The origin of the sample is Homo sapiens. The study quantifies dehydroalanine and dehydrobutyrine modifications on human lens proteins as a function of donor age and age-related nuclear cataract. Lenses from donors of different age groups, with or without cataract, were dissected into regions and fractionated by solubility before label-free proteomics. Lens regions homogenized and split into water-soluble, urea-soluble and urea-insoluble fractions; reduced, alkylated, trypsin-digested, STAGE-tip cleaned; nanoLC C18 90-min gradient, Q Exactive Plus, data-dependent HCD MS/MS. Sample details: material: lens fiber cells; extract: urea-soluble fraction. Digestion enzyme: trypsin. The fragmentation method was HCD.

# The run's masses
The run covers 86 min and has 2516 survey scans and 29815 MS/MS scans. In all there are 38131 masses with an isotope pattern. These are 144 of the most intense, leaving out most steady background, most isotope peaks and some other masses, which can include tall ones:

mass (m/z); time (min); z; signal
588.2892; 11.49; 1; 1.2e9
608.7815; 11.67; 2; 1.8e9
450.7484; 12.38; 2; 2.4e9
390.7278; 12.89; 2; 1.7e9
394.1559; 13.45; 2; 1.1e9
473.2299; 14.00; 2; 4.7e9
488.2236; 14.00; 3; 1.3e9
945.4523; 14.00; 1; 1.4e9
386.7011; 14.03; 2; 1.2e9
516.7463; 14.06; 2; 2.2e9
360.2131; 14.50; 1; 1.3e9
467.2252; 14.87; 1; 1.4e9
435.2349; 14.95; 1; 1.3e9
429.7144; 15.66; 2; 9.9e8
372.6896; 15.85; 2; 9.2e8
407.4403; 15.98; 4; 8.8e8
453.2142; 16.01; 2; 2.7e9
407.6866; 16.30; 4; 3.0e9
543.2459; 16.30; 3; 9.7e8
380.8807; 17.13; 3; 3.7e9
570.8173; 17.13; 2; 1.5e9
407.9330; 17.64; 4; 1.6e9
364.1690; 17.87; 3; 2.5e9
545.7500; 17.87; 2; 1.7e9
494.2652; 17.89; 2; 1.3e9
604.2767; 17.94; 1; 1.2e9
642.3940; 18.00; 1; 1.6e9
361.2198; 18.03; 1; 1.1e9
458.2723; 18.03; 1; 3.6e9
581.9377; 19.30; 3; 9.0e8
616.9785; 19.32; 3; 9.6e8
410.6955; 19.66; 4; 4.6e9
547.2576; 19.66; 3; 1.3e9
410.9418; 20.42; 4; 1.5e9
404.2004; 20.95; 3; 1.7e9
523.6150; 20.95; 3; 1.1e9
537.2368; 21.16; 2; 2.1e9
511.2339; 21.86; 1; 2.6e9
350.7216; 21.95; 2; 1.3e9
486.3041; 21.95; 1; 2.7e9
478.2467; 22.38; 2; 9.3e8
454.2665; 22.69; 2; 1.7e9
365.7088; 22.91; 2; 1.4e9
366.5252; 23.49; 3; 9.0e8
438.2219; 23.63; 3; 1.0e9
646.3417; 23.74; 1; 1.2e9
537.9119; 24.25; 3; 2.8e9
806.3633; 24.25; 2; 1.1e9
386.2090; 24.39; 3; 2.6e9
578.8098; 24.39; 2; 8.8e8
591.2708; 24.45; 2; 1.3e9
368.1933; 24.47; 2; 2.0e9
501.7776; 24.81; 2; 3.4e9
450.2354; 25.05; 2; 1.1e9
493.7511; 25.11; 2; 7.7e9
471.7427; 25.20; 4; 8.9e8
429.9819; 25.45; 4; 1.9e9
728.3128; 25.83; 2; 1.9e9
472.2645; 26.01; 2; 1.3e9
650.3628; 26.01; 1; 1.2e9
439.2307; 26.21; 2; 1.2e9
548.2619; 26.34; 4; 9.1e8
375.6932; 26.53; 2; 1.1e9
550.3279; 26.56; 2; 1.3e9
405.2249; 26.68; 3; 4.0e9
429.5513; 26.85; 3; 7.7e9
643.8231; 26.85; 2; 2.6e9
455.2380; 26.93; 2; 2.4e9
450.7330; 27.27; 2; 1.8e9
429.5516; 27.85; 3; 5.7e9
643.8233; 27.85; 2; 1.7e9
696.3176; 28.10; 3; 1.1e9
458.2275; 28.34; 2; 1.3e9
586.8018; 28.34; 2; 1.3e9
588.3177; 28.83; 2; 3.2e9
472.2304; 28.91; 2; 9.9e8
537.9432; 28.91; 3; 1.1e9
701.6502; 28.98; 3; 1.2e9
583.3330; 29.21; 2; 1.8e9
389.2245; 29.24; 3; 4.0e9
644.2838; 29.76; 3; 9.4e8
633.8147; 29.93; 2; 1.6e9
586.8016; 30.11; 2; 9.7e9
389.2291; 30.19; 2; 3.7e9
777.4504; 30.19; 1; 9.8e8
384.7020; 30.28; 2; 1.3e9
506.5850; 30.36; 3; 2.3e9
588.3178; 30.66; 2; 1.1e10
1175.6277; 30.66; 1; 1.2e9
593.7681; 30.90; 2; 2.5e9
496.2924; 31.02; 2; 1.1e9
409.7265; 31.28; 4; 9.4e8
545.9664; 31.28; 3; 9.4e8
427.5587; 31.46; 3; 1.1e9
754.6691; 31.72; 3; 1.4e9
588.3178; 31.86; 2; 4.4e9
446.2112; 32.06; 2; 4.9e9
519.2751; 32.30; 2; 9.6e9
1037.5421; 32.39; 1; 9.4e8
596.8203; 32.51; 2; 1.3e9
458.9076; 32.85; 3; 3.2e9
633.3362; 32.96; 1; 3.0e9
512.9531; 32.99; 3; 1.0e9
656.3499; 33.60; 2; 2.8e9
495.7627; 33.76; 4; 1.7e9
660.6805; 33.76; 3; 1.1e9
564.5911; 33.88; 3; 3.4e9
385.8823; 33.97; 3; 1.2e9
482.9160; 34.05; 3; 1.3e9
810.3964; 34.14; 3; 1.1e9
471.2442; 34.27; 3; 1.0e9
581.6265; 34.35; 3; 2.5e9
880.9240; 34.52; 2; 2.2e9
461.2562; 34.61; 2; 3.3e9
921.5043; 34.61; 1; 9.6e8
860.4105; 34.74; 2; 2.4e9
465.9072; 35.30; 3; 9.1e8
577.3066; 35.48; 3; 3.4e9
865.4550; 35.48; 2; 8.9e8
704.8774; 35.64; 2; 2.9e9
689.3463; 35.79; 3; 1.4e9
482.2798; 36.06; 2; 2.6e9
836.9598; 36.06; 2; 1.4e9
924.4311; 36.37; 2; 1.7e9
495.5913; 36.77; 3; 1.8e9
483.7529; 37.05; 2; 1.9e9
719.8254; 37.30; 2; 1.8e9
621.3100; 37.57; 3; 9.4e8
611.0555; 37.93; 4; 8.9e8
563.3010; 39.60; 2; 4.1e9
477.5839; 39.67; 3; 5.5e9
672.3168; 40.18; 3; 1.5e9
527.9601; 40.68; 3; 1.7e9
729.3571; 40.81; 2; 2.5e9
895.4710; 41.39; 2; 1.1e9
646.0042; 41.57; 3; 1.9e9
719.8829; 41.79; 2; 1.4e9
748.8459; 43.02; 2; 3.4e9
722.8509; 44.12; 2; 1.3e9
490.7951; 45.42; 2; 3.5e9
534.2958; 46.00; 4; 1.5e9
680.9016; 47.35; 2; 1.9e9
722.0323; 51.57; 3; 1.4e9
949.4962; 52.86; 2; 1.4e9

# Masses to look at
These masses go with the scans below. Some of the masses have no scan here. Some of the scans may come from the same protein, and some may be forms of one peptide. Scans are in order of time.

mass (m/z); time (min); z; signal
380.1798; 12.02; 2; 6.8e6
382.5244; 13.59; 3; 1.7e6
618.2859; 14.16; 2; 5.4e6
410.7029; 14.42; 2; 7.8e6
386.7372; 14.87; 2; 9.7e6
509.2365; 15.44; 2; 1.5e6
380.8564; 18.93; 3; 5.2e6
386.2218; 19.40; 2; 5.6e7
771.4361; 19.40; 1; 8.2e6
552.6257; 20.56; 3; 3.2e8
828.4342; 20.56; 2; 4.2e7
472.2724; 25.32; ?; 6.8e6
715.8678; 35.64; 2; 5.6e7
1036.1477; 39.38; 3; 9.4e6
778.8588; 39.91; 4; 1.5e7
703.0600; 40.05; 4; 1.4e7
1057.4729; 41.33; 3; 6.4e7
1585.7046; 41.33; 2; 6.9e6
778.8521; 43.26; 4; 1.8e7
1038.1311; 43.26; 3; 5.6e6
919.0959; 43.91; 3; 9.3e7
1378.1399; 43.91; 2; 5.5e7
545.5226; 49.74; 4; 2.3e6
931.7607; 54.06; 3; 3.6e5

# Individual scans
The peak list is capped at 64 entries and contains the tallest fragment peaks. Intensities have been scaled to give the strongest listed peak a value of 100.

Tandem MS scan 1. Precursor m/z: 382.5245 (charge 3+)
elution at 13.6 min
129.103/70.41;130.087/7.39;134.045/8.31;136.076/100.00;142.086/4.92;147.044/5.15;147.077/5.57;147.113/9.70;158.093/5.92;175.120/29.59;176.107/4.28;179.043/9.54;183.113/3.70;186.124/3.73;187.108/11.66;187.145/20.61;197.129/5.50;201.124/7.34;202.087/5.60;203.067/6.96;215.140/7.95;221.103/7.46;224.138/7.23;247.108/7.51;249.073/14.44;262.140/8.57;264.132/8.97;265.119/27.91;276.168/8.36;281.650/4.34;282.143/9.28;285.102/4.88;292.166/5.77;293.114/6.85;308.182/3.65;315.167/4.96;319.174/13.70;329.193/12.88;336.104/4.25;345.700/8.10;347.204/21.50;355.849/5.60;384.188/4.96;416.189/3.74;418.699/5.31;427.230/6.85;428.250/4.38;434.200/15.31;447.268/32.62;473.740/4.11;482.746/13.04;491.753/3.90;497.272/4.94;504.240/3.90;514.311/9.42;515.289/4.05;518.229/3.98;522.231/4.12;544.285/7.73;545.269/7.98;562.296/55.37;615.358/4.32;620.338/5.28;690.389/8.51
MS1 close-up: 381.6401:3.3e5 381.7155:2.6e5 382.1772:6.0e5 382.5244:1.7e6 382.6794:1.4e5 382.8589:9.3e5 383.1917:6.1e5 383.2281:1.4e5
Matched peaks: 147.113 [y1 +K], 447.268 [y4 +GSR], 224.138 [y4++], 562.296 [y5 +D], 281.650 [y5++], 690.389 [y6 +K], 345.700 [y6++], 427.230 [y7++ +Y], 491.753 [y8++ +E], 293.114 [b2 +YE], 129.103 [y1-H2O], 130.087 [y1-NH3], 544.285 [y5-H2O], 545.269 [y5-NH3], 482.746 [y8-H2O++], 265.119 [a2], 292.166 [int YK], 416.189 [int DGSR], 136.076 [imm(Y)]
Call: YEYKDGSRK
P(correct): 99%

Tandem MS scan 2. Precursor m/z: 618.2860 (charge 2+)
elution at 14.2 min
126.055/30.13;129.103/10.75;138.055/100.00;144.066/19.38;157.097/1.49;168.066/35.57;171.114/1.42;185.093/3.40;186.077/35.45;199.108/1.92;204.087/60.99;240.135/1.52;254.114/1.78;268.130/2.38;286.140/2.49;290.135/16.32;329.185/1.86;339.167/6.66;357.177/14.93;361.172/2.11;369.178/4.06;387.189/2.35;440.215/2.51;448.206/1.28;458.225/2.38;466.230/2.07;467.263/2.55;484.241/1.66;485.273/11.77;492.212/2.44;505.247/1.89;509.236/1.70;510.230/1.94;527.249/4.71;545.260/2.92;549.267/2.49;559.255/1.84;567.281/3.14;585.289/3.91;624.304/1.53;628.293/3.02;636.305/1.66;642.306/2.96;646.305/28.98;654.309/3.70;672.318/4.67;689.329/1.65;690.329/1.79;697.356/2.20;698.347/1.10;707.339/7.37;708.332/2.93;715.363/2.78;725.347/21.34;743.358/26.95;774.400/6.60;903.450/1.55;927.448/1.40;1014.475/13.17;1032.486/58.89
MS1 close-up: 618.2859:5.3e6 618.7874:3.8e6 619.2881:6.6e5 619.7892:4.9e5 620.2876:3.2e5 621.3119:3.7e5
Matched peaks: 290.135 [y3 +PSS], 361.172 [y4 +A], 448.206 [y5 +S], 646.305 [y7 +PT], 774.400 [y8 +K], 903.450 [y9 +E], 387.189 [b3 +EEK], 484.241 [b4 +P], 585.289 [b5 +T], 672.318 [b6 +S], 743.358 [b7 +A], 927.448 [b9 +PS], 628.293 [y7-H2O], 369.178 [b3-H2O], 466.230 [b4-H2O], 567.281 [b5-H2O], 654.309 [b6-H2O], 725.347 [b7-H2O], 715.363 [a7], 138.055 [HexNAc fragment], 144.066 [HexNAc fragment], 168.066 [HexNAc-2H2O], 186.077 [HexNAc-H2O], 204.087 [HexNAc], 1032.486 [Y0], 157.097 [int PS-CO], 171.114 [int PT-CO], 185.093 [int PS], 199.108 [int PT], 268.130 [int PTS-H2O], 286.140 [int PTS], 357.177 [int PTSA]
Call: EEKPTSAPSS with O-linked sugar of composition HexNAc1 (+203.079 Da) (unlocalised)
P(correct): 90%

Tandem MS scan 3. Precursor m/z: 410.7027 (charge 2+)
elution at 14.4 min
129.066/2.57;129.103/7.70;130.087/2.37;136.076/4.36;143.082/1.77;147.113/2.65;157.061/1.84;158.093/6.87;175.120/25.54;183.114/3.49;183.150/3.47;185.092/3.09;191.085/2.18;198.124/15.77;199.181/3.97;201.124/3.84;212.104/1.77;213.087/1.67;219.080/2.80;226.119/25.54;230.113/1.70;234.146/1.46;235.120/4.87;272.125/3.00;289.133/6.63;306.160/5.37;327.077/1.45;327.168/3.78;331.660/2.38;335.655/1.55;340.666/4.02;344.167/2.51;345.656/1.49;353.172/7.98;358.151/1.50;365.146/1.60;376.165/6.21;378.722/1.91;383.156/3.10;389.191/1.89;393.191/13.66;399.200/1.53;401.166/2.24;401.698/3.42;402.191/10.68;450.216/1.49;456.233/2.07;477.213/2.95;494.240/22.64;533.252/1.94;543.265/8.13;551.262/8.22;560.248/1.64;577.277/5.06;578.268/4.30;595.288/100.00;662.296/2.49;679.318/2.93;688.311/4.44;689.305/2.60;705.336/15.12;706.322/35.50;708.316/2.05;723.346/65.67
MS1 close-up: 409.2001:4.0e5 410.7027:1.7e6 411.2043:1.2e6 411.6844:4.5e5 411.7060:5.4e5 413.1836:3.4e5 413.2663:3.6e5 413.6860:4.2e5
Matched peaks: 175.120 [y1 +R], 306.160 [y2 +M], 393.191 [y3 +S], 494.240 [y4 +T], 595.288 [y5 +T], 723.346 [y6 +Q], 226.119 [b2 +PQ], 327.168 [b3 +T], 158.093 [y1-NH3], 289.133 [y2-NH3], 376.165 [y3-NH3], 477.213 [y4-NH3], 577.277 [y5-H2O], 705.336 [y6-H2O], 706.322 [y6-NH3], 353.172 [y6-H2O++], 198.124 [a2], 401.698 [p-H2O++], 402.191 [p-NH3++], 191.085 [int SM-CO], 212.104 [int QT-H2O], 219.080 [int SM], 230.113 [int QT]
Call: PQTTSMR
P(correct): 99%

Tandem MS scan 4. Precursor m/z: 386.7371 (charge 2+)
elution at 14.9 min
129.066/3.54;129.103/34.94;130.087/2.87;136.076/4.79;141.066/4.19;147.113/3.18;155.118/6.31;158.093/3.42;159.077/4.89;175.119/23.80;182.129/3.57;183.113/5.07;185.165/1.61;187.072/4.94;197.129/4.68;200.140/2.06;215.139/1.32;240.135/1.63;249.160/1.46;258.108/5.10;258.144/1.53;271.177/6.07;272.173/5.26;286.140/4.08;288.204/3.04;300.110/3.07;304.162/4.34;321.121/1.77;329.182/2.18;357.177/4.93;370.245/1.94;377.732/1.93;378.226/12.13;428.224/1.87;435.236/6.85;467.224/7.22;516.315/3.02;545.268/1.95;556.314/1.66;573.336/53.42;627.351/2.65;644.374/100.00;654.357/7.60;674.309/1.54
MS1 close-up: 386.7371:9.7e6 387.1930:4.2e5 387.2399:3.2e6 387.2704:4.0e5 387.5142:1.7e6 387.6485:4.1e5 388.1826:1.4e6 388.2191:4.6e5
Matched peaks: 175.119 [y1 +R], 288.204 [y2 +I], 516.315 [y4 +Q[Deamidated]V], 573.336 [y5 +G], 644.374 [y6 +A], 200.140 [b2 +KA], 158.093 [y1-NH3], 271.177 [y2-NH3], 370.245 [y3-NH3], 556.314 [y5-NH3], 627.351 [y6-NH3], 182.129 [b2-H2O], 183.113 [b2-NH3], 240.135 [b3-NH3], 377.732 [p-H2O++], 378.226 [p-NH3++], 129.066 [int AG], 159.077 [int GQ[Deamidated]-CO], 187.072 [int GQ[Deamidated]], 258.108 [int AGQ[Deamidated]], 286.140 [int GQ[Deamidated]V], 357.177 [int AGQ[Deamidated]V]
Call: KAGQ[Deamidated]VIR
P(correct): 98%

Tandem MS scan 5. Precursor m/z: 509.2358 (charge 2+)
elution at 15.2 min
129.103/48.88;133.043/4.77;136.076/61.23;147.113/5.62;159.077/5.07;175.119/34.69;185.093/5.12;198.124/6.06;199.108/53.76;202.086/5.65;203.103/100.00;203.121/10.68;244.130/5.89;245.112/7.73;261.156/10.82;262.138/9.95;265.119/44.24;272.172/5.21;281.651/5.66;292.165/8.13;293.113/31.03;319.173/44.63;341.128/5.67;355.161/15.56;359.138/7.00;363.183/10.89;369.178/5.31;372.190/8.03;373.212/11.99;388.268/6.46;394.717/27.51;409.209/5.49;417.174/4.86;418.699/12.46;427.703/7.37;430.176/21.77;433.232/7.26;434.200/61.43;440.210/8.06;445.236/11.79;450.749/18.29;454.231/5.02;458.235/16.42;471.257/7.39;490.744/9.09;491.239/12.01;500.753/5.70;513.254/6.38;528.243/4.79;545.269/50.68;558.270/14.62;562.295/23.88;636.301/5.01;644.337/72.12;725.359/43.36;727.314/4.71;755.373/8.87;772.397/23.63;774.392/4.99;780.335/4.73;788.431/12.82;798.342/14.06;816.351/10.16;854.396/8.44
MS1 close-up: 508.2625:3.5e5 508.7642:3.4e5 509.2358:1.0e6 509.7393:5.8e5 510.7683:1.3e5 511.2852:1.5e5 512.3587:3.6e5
Compared with scan 1, this peptide measures about 128.09 Da lighter. The peaks in common include that scan's b2. Shifted by that mass, divided by the ion's charge: that scan's y4 to 319.173 (y3 here), y5 to 434.200 (y4 here), y6 to 562.295 (y5 here), y6++ to 281.651 (y5++ here), y7++ to 363.183 (y6++ here).
Matched peaks: 175.119 [y1 +R], 319.173 [y3 +GS], 434.200 [y4 +D], 562.295 [y5 +K], 281.651 [y5++], 725.359 [y6 +Y], 363.183 [y6++], 854.396 [y7 +E], 427.703 [y7++], 293.113 [b2 +YE], 417.174 [y4-NH3], 545.269 [y5-NH3], 418.699 [y7-H2O++], 265.119 [a2], 136.076 [imm(Y)]
Call: YEYKDGSR
P(correct): 99%

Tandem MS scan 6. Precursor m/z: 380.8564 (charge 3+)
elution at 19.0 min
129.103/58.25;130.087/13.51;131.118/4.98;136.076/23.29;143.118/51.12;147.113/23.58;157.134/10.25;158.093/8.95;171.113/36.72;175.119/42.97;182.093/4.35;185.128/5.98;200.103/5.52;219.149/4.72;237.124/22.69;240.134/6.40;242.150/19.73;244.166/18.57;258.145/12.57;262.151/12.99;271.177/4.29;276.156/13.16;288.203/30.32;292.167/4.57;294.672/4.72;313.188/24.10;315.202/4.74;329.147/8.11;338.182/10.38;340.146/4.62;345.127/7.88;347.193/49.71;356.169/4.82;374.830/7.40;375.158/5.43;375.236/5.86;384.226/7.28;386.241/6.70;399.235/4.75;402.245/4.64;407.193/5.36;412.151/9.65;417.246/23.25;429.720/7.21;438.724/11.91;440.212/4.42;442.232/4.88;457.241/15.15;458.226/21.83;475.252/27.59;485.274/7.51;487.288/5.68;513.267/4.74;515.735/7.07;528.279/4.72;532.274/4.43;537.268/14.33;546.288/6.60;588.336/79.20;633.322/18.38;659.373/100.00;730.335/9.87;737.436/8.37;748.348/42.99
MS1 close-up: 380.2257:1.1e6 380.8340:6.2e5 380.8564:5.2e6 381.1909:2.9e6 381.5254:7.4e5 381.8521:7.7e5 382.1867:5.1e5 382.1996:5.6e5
Matched peaks: 175.119 [y1 +R], 288.203 [y2 +L], 417.246 [y3 +E], 546.288 [y4 +E], 633.322 [y5 +S], 748.348 [y6 +N[Deamidated]], 438.724 [y7++ +K], 158.093 [y1-NH3], 271.177 [y2-NH3], 399.235 [y3-H2O], 528.279 [y4-H2O], 730.335 [y6-H2O], 429.720 [y7-H2O++], 237.124 [a2], 407.193 [int YKN[Deamidated]], 136.076 [imm(Y)]
Call: TYKN[Deamidated]SEELR
P(correct): 99%

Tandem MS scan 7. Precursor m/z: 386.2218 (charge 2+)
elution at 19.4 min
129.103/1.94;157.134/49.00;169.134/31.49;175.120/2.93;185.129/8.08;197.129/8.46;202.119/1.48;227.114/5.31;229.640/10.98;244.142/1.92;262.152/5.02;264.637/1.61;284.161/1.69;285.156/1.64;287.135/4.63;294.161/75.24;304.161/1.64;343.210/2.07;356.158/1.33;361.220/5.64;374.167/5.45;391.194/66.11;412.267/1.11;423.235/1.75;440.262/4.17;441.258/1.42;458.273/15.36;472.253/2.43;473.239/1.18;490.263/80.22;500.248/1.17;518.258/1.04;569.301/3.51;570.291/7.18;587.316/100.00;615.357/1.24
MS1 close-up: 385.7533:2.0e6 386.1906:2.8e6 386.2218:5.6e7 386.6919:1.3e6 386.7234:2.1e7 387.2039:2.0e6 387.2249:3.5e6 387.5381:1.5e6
Matched peaks: 304.161 [y2 +RE], 391.194 [y3 +S], 490.263 [y4 +V], 587.316 [y5 +P], 294.161 [y5++], 185.129 [b2 +AI], 287.135 [y2-NH3], 374.167 [y3-NH3], 472.253 [y4-H2O], 473.239 [y4-NH3], 569.301 [y5-H2O], 570.291 [y5-NH3], 285.156 [y5-H2O++], 157.134 [a2], 169.134 [int PV-CO], 197.129 [int PV], 244.142 [int SR], 284.161 [int PVS], 343.210 [int VSR], 440.262 [int PVSR]
Call: AIPVSRE
P(correct): 98%

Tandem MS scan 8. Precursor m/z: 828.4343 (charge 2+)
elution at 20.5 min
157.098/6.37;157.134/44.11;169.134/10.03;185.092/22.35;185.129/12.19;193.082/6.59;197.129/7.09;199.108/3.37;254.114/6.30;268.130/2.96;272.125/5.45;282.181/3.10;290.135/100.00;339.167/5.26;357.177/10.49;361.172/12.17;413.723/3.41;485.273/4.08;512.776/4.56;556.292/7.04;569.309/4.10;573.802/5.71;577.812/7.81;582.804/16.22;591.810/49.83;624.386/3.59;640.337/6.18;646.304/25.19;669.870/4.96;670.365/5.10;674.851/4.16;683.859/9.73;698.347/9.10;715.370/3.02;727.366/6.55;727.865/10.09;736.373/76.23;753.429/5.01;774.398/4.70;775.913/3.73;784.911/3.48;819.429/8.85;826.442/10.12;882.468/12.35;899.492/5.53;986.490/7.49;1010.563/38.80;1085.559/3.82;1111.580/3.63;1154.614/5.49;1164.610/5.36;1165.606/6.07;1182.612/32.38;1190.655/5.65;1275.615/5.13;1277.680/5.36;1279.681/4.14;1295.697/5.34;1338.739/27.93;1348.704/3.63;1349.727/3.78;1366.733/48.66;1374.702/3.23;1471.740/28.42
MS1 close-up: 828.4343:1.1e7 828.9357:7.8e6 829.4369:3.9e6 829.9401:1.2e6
Against scan 7, this peptide measures about 884.43 Da heavier. Shared peaks include that scan's b2. Moved by the same mass, divided by the ion's charge: that scan's y3 to 1275.615 (y12 here), y5 to 1471.740 (y14 here), y5++ to 736.373 (y14++ here).
Matched peaks: 193.082 [y2 +SS], 290.135 [y3 +P], 361.172 [y4 +A], 646.304 [y7 +PTS], 774.398 [y8 +K], 1275.615 [y12], 1471.740 [y14 +PV], 736.373 [y14++], 185.129 [b2 +AI], 282.181 [b3 +P], 624.386 [b6 +VSR], 753.429 [b7 +E], 882.468 [b8 +E], 1010.563 [b9 +K], 1295.697 [b12 +PTS], 1366.733 [b13 +A], 775.913 [b15++ +PS], 272.125 [y3-H2O], 727.366 [y14-H2O++], 727.865 [y14-NH3++], 1190.655 [b11-H2O], 1277.680 [b12-H2O], 157.134 [a2], 1338.739 [a13], 819.429 [p-H2O++], 157.098 [int PS-CO], 169.134 [int PV-CO], 185.092 [int PS], 197.129 [int PV], 199.108 [int PT], 357.177 [int PTSA], 698.347 [int PVSREE]
Call: AIPVSREEKPTSAPSS
P(correct): 99%

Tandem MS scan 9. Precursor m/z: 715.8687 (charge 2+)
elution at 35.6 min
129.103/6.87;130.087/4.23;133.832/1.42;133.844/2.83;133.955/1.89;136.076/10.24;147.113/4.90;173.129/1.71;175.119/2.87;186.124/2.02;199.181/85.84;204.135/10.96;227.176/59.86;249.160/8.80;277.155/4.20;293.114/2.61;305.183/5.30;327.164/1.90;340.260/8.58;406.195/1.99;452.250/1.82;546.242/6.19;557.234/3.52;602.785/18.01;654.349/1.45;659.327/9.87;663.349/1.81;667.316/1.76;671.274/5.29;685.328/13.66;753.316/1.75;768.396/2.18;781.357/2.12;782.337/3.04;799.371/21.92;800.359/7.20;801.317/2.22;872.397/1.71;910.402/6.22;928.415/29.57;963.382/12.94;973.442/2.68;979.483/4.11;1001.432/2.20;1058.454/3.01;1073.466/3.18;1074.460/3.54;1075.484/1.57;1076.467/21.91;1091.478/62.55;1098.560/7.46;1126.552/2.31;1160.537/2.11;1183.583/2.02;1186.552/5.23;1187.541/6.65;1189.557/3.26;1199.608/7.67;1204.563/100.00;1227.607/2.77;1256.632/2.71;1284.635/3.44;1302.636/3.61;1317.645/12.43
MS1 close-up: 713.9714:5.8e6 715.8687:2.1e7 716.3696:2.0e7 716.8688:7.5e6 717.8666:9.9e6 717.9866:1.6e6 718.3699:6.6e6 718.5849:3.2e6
Matched peaks: none
Call: no confident match

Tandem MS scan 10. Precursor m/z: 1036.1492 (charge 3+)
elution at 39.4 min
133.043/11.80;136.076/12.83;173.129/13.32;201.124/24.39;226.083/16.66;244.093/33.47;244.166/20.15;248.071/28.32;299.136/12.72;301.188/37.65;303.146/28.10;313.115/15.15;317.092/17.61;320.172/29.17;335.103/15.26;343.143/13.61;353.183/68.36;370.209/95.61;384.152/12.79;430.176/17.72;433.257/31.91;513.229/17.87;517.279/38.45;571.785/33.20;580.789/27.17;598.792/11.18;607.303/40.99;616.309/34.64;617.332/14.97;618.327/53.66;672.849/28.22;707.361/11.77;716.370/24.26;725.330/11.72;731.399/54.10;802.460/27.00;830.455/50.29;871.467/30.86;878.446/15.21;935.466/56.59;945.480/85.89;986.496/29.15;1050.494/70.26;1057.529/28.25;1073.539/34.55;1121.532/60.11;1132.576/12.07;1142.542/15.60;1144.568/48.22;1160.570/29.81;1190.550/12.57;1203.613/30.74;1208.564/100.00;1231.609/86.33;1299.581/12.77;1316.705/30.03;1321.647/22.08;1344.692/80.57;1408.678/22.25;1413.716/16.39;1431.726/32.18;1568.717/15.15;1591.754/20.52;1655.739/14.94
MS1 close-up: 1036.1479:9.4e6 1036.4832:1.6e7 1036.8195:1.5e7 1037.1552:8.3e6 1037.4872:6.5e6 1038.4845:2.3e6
Matched peaks: 244.166 [y2 +PK], 301.188 [y3 +G], 320.172 [b2 +YR], 433.257 [b3 +L], 830.455 [b7], 945.480 [b8 +D], 1073.539 [b9 +Q], 1160.570 [b10 +S], 580.789 [b10++], 1231.609 [b11 +A], 616.309 [b11++], 1344.692 [b12 +L], 672.849 [b12++], 1431.726 [b13 +S], 716.370 [b13++], 1591.754 [b14 +C[Carbamidomethyl]], 513.229 [y9-NH3++], 303.146 [b2-NH3], 571.785 [b10-H2O++], 607.303 [b11-H2O++], 1413.716 [b13-H2O], 707.361 [b13-H2O++], 1190.550 [b22-H2O++], 802.460 [a7], 1132.576 [a10], 1203.613 [a11], 1316.705 [a12], 173.129 [int LS-CO], 201.124 [int LS], 244.093 [int DQ], 248.071 [int SC[Carbamidomethyl]], 299.136 [int PSN], 317.092 [int SC[Carbamidomethyl]S-H2O], 335.103 [int SC[Carbamidomethyl]S], 133.043 [imm(C(cam))], 136.076 [imm(Y)]
Call: YRLPSNVDQSALSC[Carbamidomethyl]SLSADGM[Dioxidation]LTFC[Carbamidomethyl]GPK
P(correct): 35%

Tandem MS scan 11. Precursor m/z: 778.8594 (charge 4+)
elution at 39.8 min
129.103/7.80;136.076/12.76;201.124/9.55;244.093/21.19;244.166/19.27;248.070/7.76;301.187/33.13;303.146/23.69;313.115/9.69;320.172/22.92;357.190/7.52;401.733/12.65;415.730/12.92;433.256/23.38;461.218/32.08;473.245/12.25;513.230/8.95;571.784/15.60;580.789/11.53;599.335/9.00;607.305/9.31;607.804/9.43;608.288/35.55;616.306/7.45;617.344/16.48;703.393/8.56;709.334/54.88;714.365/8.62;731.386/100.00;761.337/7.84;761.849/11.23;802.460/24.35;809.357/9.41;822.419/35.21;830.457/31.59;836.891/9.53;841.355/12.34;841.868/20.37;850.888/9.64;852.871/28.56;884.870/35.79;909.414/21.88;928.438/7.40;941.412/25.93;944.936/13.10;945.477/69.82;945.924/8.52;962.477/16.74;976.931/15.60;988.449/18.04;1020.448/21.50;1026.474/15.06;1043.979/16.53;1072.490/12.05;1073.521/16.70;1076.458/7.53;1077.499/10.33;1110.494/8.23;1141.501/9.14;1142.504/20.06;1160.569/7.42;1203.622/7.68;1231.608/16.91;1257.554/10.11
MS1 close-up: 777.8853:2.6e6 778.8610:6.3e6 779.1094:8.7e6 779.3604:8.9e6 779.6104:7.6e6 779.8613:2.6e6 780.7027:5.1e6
Matched peaks: none
Call: no peptide assigned

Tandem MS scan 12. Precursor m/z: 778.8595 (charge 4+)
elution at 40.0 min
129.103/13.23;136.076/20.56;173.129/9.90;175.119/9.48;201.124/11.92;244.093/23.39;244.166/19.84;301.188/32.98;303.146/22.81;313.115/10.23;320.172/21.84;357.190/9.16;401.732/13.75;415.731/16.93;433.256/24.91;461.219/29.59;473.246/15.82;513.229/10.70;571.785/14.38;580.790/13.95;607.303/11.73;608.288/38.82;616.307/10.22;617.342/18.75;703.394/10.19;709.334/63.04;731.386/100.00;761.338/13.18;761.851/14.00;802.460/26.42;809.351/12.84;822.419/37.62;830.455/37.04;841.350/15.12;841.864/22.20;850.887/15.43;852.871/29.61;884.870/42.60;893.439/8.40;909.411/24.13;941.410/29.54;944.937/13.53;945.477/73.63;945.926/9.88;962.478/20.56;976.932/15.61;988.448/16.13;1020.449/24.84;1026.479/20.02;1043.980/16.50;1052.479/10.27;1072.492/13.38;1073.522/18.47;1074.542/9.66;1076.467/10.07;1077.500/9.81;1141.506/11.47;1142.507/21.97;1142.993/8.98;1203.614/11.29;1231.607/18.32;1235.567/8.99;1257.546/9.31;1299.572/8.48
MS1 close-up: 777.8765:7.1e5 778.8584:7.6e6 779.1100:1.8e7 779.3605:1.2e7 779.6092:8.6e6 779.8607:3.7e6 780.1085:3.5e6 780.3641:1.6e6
Matched peaks: none
Call: no peptide assigned

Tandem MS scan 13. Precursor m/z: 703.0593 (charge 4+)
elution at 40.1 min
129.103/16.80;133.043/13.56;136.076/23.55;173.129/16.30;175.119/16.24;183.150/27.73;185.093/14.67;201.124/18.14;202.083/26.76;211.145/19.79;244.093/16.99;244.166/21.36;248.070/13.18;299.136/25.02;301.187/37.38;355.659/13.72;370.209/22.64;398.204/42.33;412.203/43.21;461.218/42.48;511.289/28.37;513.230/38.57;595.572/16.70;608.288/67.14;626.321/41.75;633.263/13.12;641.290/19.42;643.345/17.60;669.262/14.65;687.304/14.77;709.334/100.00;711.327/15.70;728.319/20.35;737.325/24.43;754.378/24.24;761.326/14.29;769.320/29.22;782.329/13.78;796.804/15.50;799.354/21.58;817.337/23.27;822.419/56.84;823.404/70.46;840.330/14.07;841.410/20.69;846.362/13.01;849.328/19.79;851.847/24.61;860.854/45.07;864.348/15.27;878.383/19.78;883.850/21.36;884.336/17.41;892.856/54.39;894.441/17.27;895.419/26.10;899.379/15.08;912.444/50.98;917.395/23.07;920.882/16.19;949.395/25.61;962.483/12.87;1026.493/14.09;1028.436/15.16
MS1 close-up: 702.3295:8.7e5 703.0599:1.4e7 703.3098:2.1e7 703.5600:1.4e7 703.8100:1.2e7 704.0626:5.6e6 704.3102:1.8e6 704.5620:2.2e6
Matched peaks: 244.166 [y2 +PK], 301.187 [y3 +G], 461.218 [y4 +C[Carbamidomethyl]], 608.288 [y5 +F], 709.334 [y6 +T], 822.419 [y7 +L], 669.262 [y12++], 769.320 [y14++ +SL], 849.328 [y15++ +C[Carbamidomethyl]], 892.856 [y16++ +S], 949.395 [y17++ +L], 1028.436 [y19++ +SA], 211.145 [b2 +LP], 511.289 [b5 +SNV], 626.321 [b6 +D], 754.378 [b7 +Q], 841.410 [b8 +S], 912.444 [b9 +A], 129.103 [y1-H2O], 962.483 [y9-CH4SO], 737.325 [y14-CH4SO++], 817.337 [y15-CH4SO++], 840.330 [y15-H2O++], 860.854 [y16-CH4SO++], 883.850 [y16-H2O++], 884.336 [y16-NH3++], 917.395 [y17-CH4SO++], 823.404 [b8-H2O], 894.441 [b9-H2O], 895.419 [b9-NH3], 183.150 [a2], 173.129 [int LS-CO], 185.093 [int PS], 201.124 [int LS], 202.083 [int SN], 244.093 [int DQ], 248.070 [int SC[Carbamidomethyl]], 299.136 [int PSN], 398.204 [int PSNV], 513.230 [int PSNVD], 641.290 [int PSNVDQ], 133.043 [imm(C(cam))]
Call: LPSNVDQSALSC[Carbamidomethyl]SLSADGM[Oxidation]LTFC[Carbamidomethyl]GPK plus a calcium ion in place of two protons (+37.947 Da), site not determined
P(correct): 90%

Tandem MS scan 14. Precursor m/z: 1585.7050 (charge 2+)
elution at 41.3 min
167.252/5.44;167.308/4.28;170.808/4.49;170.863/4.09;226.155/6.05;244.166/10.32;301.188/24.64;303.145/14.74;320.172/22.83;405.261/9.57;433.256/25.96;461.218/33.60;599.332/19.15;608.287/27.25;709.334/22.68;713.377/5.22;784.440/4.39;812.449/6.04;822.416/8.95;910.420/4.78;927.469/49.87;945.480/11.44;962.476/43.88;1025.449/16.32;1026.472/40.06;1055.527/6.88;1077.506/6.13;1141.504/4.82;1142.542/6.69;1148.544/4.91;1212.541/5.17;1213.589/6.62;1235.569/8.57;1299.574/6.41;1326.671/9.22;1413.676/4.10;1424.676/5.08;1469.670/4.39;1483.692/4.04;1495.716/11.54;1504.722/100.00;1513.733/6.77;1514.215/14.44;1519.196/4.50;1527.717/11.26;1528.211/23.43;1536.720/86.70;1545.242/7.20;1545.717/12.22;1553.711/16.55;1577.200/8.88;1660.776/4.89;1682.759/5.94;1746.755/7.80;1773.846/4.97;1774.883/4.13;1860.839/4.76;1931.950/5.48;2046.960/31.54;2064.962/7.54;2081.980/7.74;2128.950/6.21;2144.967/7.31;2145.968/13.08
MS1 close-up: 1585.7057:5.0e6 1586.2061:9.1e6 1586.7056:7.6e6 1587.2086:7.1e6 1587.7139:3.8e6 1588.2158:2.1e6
Relative to scan 13, this peptide measures about 361.19 Da heavier. Shared peaks include scan 13's y2, y3, y4, y5, y6 and y7.
Matched peaks: 244.166 [y2 +PK], 301.188 [y3 +G], 461.218 [y4 +C[Carbamidomethyl]], 608.287 [y5 +F], 709.334 [y6 +T], 822.416 [y7 +L], 1026.472 [y9 +GM[Oxidation]], 1141.504 [y10 +D], 1212.541 [y11 +A], 1299.574 [y12 +S], 1746.755 [y16], 2145.968 [y20], 320.172 [b2 +YR], 433.256 [b3 +L], 910.420 [b7], 1025.449 [b8 +D], 226.155 [y2-H2O], 962.476 [y9-CH4SO], 1077.506 [y10-CH4SO], 1148.544 [y11-CH4SO], 1235.569 [y12-CH4SO], 1682.759 [y16-CH4SO], 2128.950 [y20-NH3], 303.145 [b2-NH3], 599.332 [b5-H3PO4], 713.377 [b6-H3PO4], 812.449 [b7-H3PO4], 927.469 [b8-H3PO4], 1055.527 [b9-H3PO4], 1213.589 [b11-H3PO4], 1326.671 [b12-H3PO4], 1660.776 [b15-H3PO4], 2046.960 [b19-H3PO4], 405.261 [a3], 1536.720 [p-H3PO4++], 1553.711 [p-CH4SO++], 1577.200 [p-NH3++]
Call: YRLPS[Phospho]NVDQSALSC[Carbamidomethyl]SLSADGM[Oxidation]LTFC[Carbamidomethyl]GPK
P(correct): 98%

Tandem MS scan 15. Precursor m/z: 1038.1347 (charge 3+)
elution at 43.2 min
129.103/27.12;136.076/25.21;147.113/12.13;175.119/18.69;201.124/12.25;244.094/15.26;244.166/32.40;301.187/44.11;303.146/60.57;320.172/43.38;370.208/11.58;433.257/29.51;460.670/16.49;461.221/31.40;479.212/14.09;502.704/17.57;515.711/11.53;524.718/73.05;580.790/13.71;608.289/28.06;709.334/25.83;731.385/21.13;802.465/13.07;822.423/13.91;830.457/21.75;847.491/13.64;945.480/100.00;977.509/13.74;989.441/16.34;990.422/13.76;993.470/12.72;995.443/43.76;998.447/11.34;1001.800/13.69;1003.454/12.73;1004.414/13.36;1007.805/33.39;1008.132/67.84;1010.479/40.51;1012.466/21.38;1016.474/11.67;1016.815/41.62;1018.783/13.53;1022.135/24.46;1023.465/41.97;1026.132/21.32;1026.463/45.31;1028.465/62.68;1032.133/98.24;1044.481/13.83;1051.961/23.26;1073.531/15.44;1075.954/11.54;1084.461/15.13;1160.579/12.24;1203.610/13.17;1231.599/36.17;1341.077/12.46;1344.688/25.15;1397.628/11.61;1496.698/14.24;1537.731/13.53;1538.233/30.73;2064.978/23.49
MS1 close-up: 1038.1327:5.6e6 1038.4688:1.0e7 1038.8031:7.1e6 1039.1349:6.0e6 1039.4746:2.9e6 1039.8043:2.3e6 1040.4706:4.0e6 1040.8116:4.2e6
Relative to scan 13, this peptide measures about 303.17 Da heavier. The peaks in common include that scan's y2, y3, y4, y5, y6 and y7.
Matched peaks: 147.113 [y1 +K], 244.166 [y2 +P], 301.187 [y3 +G], 461.221 [y4 +C[Carbamidomethyl]], 608.289 [y5 +F], 709.334 [y6 +T], 822.423 [y7 +L], 1010.479 [y9 +GM], 1084.461 [y20++], 320.172 [b2 +YR], 433.257 [b3 +L], 731.385 [b6 +PSN], 830.457 [b7 +V], 945.480 [b8 +D], 1073.531 [b9 +Q], 1160.579 [b10 +S], 580.790 [b10++], 1231.599 [b11 +A], 1344.688 [b12 +L], 1051.961 [b19++], 129.103 [y1-H2O], 1075.954 [y20-NH3++], 303.146 [b2-NH3], 1203.610 [a11], 1032.133 [p-H2O+++], 201.124 [int LS], 244.094 [int DQ], 136.076 [imm(Y)]
Call: YRLPSNVDQSALSC[Carbamidomethyl]SLSADGMLTFC[Carbamidomethyl]GPK, carrying a calcium ion in place of two protons (+37.947 Da) at an undetermined site
P(correct): 90%

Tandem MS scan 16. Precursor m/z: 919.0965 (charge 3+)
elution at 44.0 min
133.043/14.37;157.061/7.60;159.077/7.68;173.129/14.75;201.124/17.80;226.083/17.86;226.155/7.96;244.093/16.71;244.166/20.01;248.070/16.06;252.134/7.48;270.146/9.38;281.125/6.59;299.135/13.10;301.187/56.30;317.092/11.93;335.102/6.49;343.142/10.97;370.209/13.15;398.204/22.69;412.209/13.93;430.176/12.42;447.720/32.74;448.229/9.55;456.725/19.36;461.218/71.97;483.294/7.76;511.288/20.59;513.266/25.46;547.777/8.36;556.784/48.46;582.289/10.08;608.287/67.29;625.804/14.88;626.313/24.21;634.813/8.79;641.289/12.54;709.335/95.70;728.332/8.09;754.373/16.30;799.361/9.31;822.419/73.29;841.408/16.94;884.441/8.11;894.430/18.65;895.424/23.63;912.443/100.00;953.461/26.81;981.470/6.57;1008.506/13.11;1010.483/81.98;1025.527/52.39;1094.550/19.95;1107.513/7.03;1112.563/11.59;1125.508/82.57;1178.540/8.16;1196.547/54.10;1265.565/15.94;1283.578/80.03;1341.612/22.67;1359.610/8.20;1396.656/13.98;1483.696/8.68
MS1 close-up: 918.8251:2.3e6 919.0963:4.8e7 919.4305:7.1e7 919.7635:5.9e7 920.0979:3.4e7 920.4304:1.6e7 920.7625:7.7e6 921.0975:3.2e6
Against scan 13, the neutral mass is about 53.94 Da lighter. Shared peaks include scan 13's b8, b9, y2, y3, y4, y5, y6 and y7.
Matched peaks: 244.166 [y2 +PK], 301.187 [y3 +G], 461.218 [y4 +C[Carbamidomethyl]], 608.287 [y5 +F], 709.335 [y6 +T], 822.419 [y7 +L], 953.461 [y8 +M], 1010.483 [y9 +G], 1125.508 [y10 +D], 1196.547 [y11 +A], 1283.578 [y12 +S], 1396.656 [y13 +L], 1483.696 [y14 +S], 511.288 [b5], 626.313 [b6 +D], 754.373 [b7 +Q], 841.408 [b8 +S], 912.443 [b9 +A], 1025.527 [b10 +L], 1112.563 [b11 +S], 226.155 [y2-H2O], 1178.540 [y11-H2O], 1265.565 [y12-H2O], 894.430 [b9-H2O], 895.424 [b9-NH3], 1008.506 [b10-NH3], 1094.550 [b11-H2O], 1341.612 [b13-H2O], 483.294 [a5], 159.077 [int SA], 173.129 [int LS-CO], 201.124 [int LS], 244.093 [int DQ], 248.070 [int SC[Carbamidomethyl]], 281.125 [int PSN-H2O], 299.135 [int PSN], 317.092 [int SC[Carbamidomethyl]S-H2O], 335.102 [int SC[Carbamidomethyl]S], 398.204 [int PSNV], 641.289 [int PSNVDQ], 133.043 [imm(C(cam))]
Call: LPSNVDQSALSC[Carbamidomethyl]SLSADGMLTFC[Carbamidomethyl]GPK
P(correct): 98%

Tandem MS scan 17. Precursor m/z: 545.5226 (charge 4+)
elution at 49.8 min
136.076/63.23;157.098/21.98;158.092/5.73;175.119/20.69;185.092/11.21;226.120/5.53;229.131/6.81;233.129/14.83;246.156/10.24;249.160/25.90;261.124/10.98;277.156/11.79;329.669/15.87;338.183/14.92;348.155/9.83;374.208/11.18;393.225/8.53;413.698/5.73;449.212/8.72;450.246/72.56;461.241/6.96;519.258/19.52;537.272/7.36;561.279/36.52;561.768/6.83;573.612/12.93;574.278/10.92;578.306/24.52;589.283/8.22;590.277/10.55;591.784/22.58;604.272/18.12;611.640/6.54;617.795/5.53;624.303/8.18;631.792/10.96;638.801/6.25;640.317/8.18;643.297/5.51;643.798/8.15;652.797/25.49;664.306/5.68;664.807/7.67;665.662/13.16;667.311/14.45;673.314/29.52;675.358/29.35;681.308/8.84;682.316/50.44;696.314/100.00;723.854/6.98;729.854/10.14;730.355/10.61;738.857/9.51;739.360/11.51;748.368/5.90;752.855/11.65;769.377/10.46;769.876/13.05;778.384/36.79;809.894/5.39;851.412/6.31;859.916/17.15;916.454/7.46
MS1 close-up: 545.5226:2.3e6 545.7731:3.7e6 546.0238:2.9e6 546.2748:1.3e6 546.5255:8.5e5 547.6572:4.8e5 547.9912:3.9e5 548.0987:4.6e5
Matched peaks: 175.119 [y1 +R], 246.156 [y2 +A], 393.225 [y3 +F], 450.246 [y4 +G], 578.306 [y5 +Q], 675.358 [y6 +P], 338.183 [y6++], 591.784 [y11++], 673.314 [y12++ +Y], 729.854 [y13++ +L], 778.384 [y14++ +P], 859.916 [y15++ +Y], 916.454 [y16++ +L], 185.092 [b2 +SP], 348.155 [b3 +Y], 461.241 [b4 +L], 624.303 [b5 +Y], 158.092 [y1-NH3], 229.131 [y2-NH3], 561.279 [y5-NH3], 329.669 [y6-NH3++], 664.807 [y12-NH3++], 769.377 [y14-H2O++], 769.876 [y14-NH3++], 851.412 [y15-NH3++], 157.098 [a2], 226.120 [int PQ], 233.129 [int PY-CO], 249.160 [int YL-CO], 261.124 [int PY], 277.156 [int YL], 374.208 [int PYL], 537.272 [int PYLY], 136.076 [imm(Y)], 730.355 [y13++ isotope]
Call: SPYLYPLYGLGELPQGFAR + a potassium ion in place of a proton (+37.956 Da) (site open)
P(correct): 90%

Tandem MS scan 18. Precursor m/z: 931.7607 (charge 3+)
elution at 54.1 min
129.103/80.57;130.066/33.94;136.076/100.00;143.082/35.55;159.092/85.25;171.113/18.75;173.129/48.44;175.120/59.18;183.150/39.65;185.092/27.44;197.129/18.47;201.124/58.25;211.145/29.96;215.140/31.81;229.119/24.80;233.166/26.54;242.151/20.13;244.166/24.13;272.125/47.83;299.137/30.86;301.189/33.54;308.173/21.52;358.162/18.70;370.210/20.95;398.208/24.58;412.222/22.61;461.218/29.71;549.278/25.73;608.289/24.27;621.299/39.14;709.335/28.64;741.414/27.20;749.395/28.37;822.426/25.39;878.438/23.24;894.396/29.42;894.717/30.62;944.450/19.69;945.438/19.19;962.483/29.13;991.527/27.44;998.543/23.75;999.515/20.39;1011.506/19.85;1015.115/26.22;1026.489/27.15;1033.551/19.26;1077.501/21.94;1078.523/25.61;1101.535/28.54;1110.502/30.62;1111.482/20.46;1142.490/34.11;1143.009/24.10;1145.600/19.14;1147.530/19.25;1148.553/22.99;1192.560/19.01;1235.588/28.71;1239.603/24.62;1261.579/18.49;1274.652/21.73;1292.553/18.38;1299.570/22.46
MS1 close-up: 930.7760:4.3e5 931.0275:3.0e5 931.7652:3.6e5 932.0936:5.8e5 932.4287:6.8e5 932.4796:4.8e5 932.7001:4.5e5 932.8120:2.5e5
Matched peaks: 244.166 [y2 +PK], 301.189 [y3 +G], 461.218 [y4 +C[Carbamidomethyl]], 608.289 [y5 +F], 709.335 [y6 +T], 822.426 [y7 +L], 1026.489 [y9 +GM[Oxidation]], 1299.570 [y12 +SAD], 211.145 [b2 +LP], 412.222 [b4 +SN], 129.103 [y1-H2O], 962.483 [y9-CH4SO], 1077.501 [y10-CH4SO], 183.150 [a2]
Call: LPSNVDQSALSC[Carbamidomethyl]SLSADGM[Oxidation]LTFC[Carbamidomethyl]GPK plus a sodium ion in place of a proton (+21.982 Da), site not determined
P(correct): 40%

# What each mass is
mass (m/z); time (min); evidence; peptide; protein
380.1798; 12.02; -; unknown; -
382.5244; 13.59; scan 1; YEYKDGSRK; PSMF1
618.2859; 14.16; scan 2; EEKPTSAPSS with O-linked sugar of composition HexNAc1 (+203.079 Da); the site is not settled; CRYAA
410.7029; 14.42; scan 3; PQTTSMR; GDI1
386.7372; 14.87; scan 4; KAGQ[Deamidated]VIR; GDI1
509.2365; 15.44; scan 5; YEYKDGSR; PSMF1
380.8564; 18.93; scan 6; TYKN[Deamidated]SEELR; PSMF1
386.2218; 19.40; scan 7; AIPVSRE; CRYAA
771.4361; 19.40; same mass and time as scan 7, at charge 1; AIPVSRE; CRYAA
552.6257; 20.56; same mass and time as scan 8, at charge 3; AIPVSREEKPTSAPSS; CRYAA
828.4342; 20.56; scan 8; AIPVSREEKPTSAPSS; CRYAA
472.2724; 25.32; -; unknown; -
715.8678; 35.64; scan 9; unknown; -
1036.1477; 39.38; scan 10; YRLPSNVDQSALSC[Carbamidomethyl]SLSADGM[Dioxidation]LTFC[Carbamidomethyl]GPK (only a guess); CRYAA, if the peptide is right
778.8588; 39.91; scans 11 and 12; unknown; -
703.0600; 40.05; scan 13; LPSNVDQSALSC[Carbamidomethyl]SLSADGM[Oxidation]LTFC[Carbamidomethyl]GPK, carrying a calcium ion in place of two protons (+37.947 Da) at an undetermined site; CRYAA
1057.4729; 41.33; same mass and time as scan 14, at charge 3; YRLPS[Phospho]NVDQSALSC[Carbamidomethyl]SLSADGM[Oxidation]LTFC[Carbamidomethyl]GPK; CRYAA
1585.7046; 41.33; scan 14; YRLPS[Phospho]NVDQSALSC[Carbamidomethyl]SLSADGM[Oxidation]LTFC[Carbamidomethyl]GPK; CRYAA
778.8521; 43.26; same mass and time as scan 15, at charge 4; YRLPSNVDQSALSC[Carbamidomethyl]SLSADGMLTFC[Carbamidomethyl]GPK plus a calcium ion in place of two protons (+37.947 Da), site not determined; CRYAA
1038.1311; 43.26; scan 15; YRLPSNVDQSALSC[Carbamidomethyl]SLSADGMLTFC[Carbamidomethyl]GPK with a calcium ion in place of two protons (+37.947 Da); the site is not settled; CRYAA
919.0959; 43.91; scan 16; LPSNVDQSALSC[Carbamidomethyl]SLSADGMLTFC[Carbamidomethyl]GPK; CRYAA
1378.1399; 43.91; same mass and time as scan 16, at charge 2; LPSNVDQSALSC[Carbamidomethyl]SLSADGMLTFC[Carbamidomethyl]GPK; CRYAA
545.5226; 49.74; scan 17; SPYLYPLYGLGELPQGFAR with a potassium ion in place of a proton (+37.956 Da); the site is not settled; GDI1 (or a close relative)
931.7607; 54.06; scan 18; LPSNVDQSALSC[Carbamidomethyl]SLSADGM[Oxidation]LTFC[Carbamidomethyl]GPK plus a sodium ion in place of a proton (+21.982 Da), site not determined (only a guess); CRYAA, if the peptide is right

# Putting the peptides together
- Scans 1, 5 and 6: 3 peptides of Proteasome inhibitor PI31 subunit (PSMF1, Q92530). These scans cover residues 69-77 and 123-131 of its 271 residues.
- Scans 2, 7, 8, 13, 14, 15 and 16: 5 peptides of Alpha-crystallin A chain (CRYAA, P02489). These scans cover residues 118-145 and 158-173 of its 173 residues. Scans 10 and 18 may belong here too.
- Scans 3, 4 and 17: 3 peptides of Rab GDP dissociation inhibitor alpha (GDI1, P31150). These scans cover residues 163-169, 222-240 and 293-299 of its 447 residues. 1 of the peptides could also come from a close relative.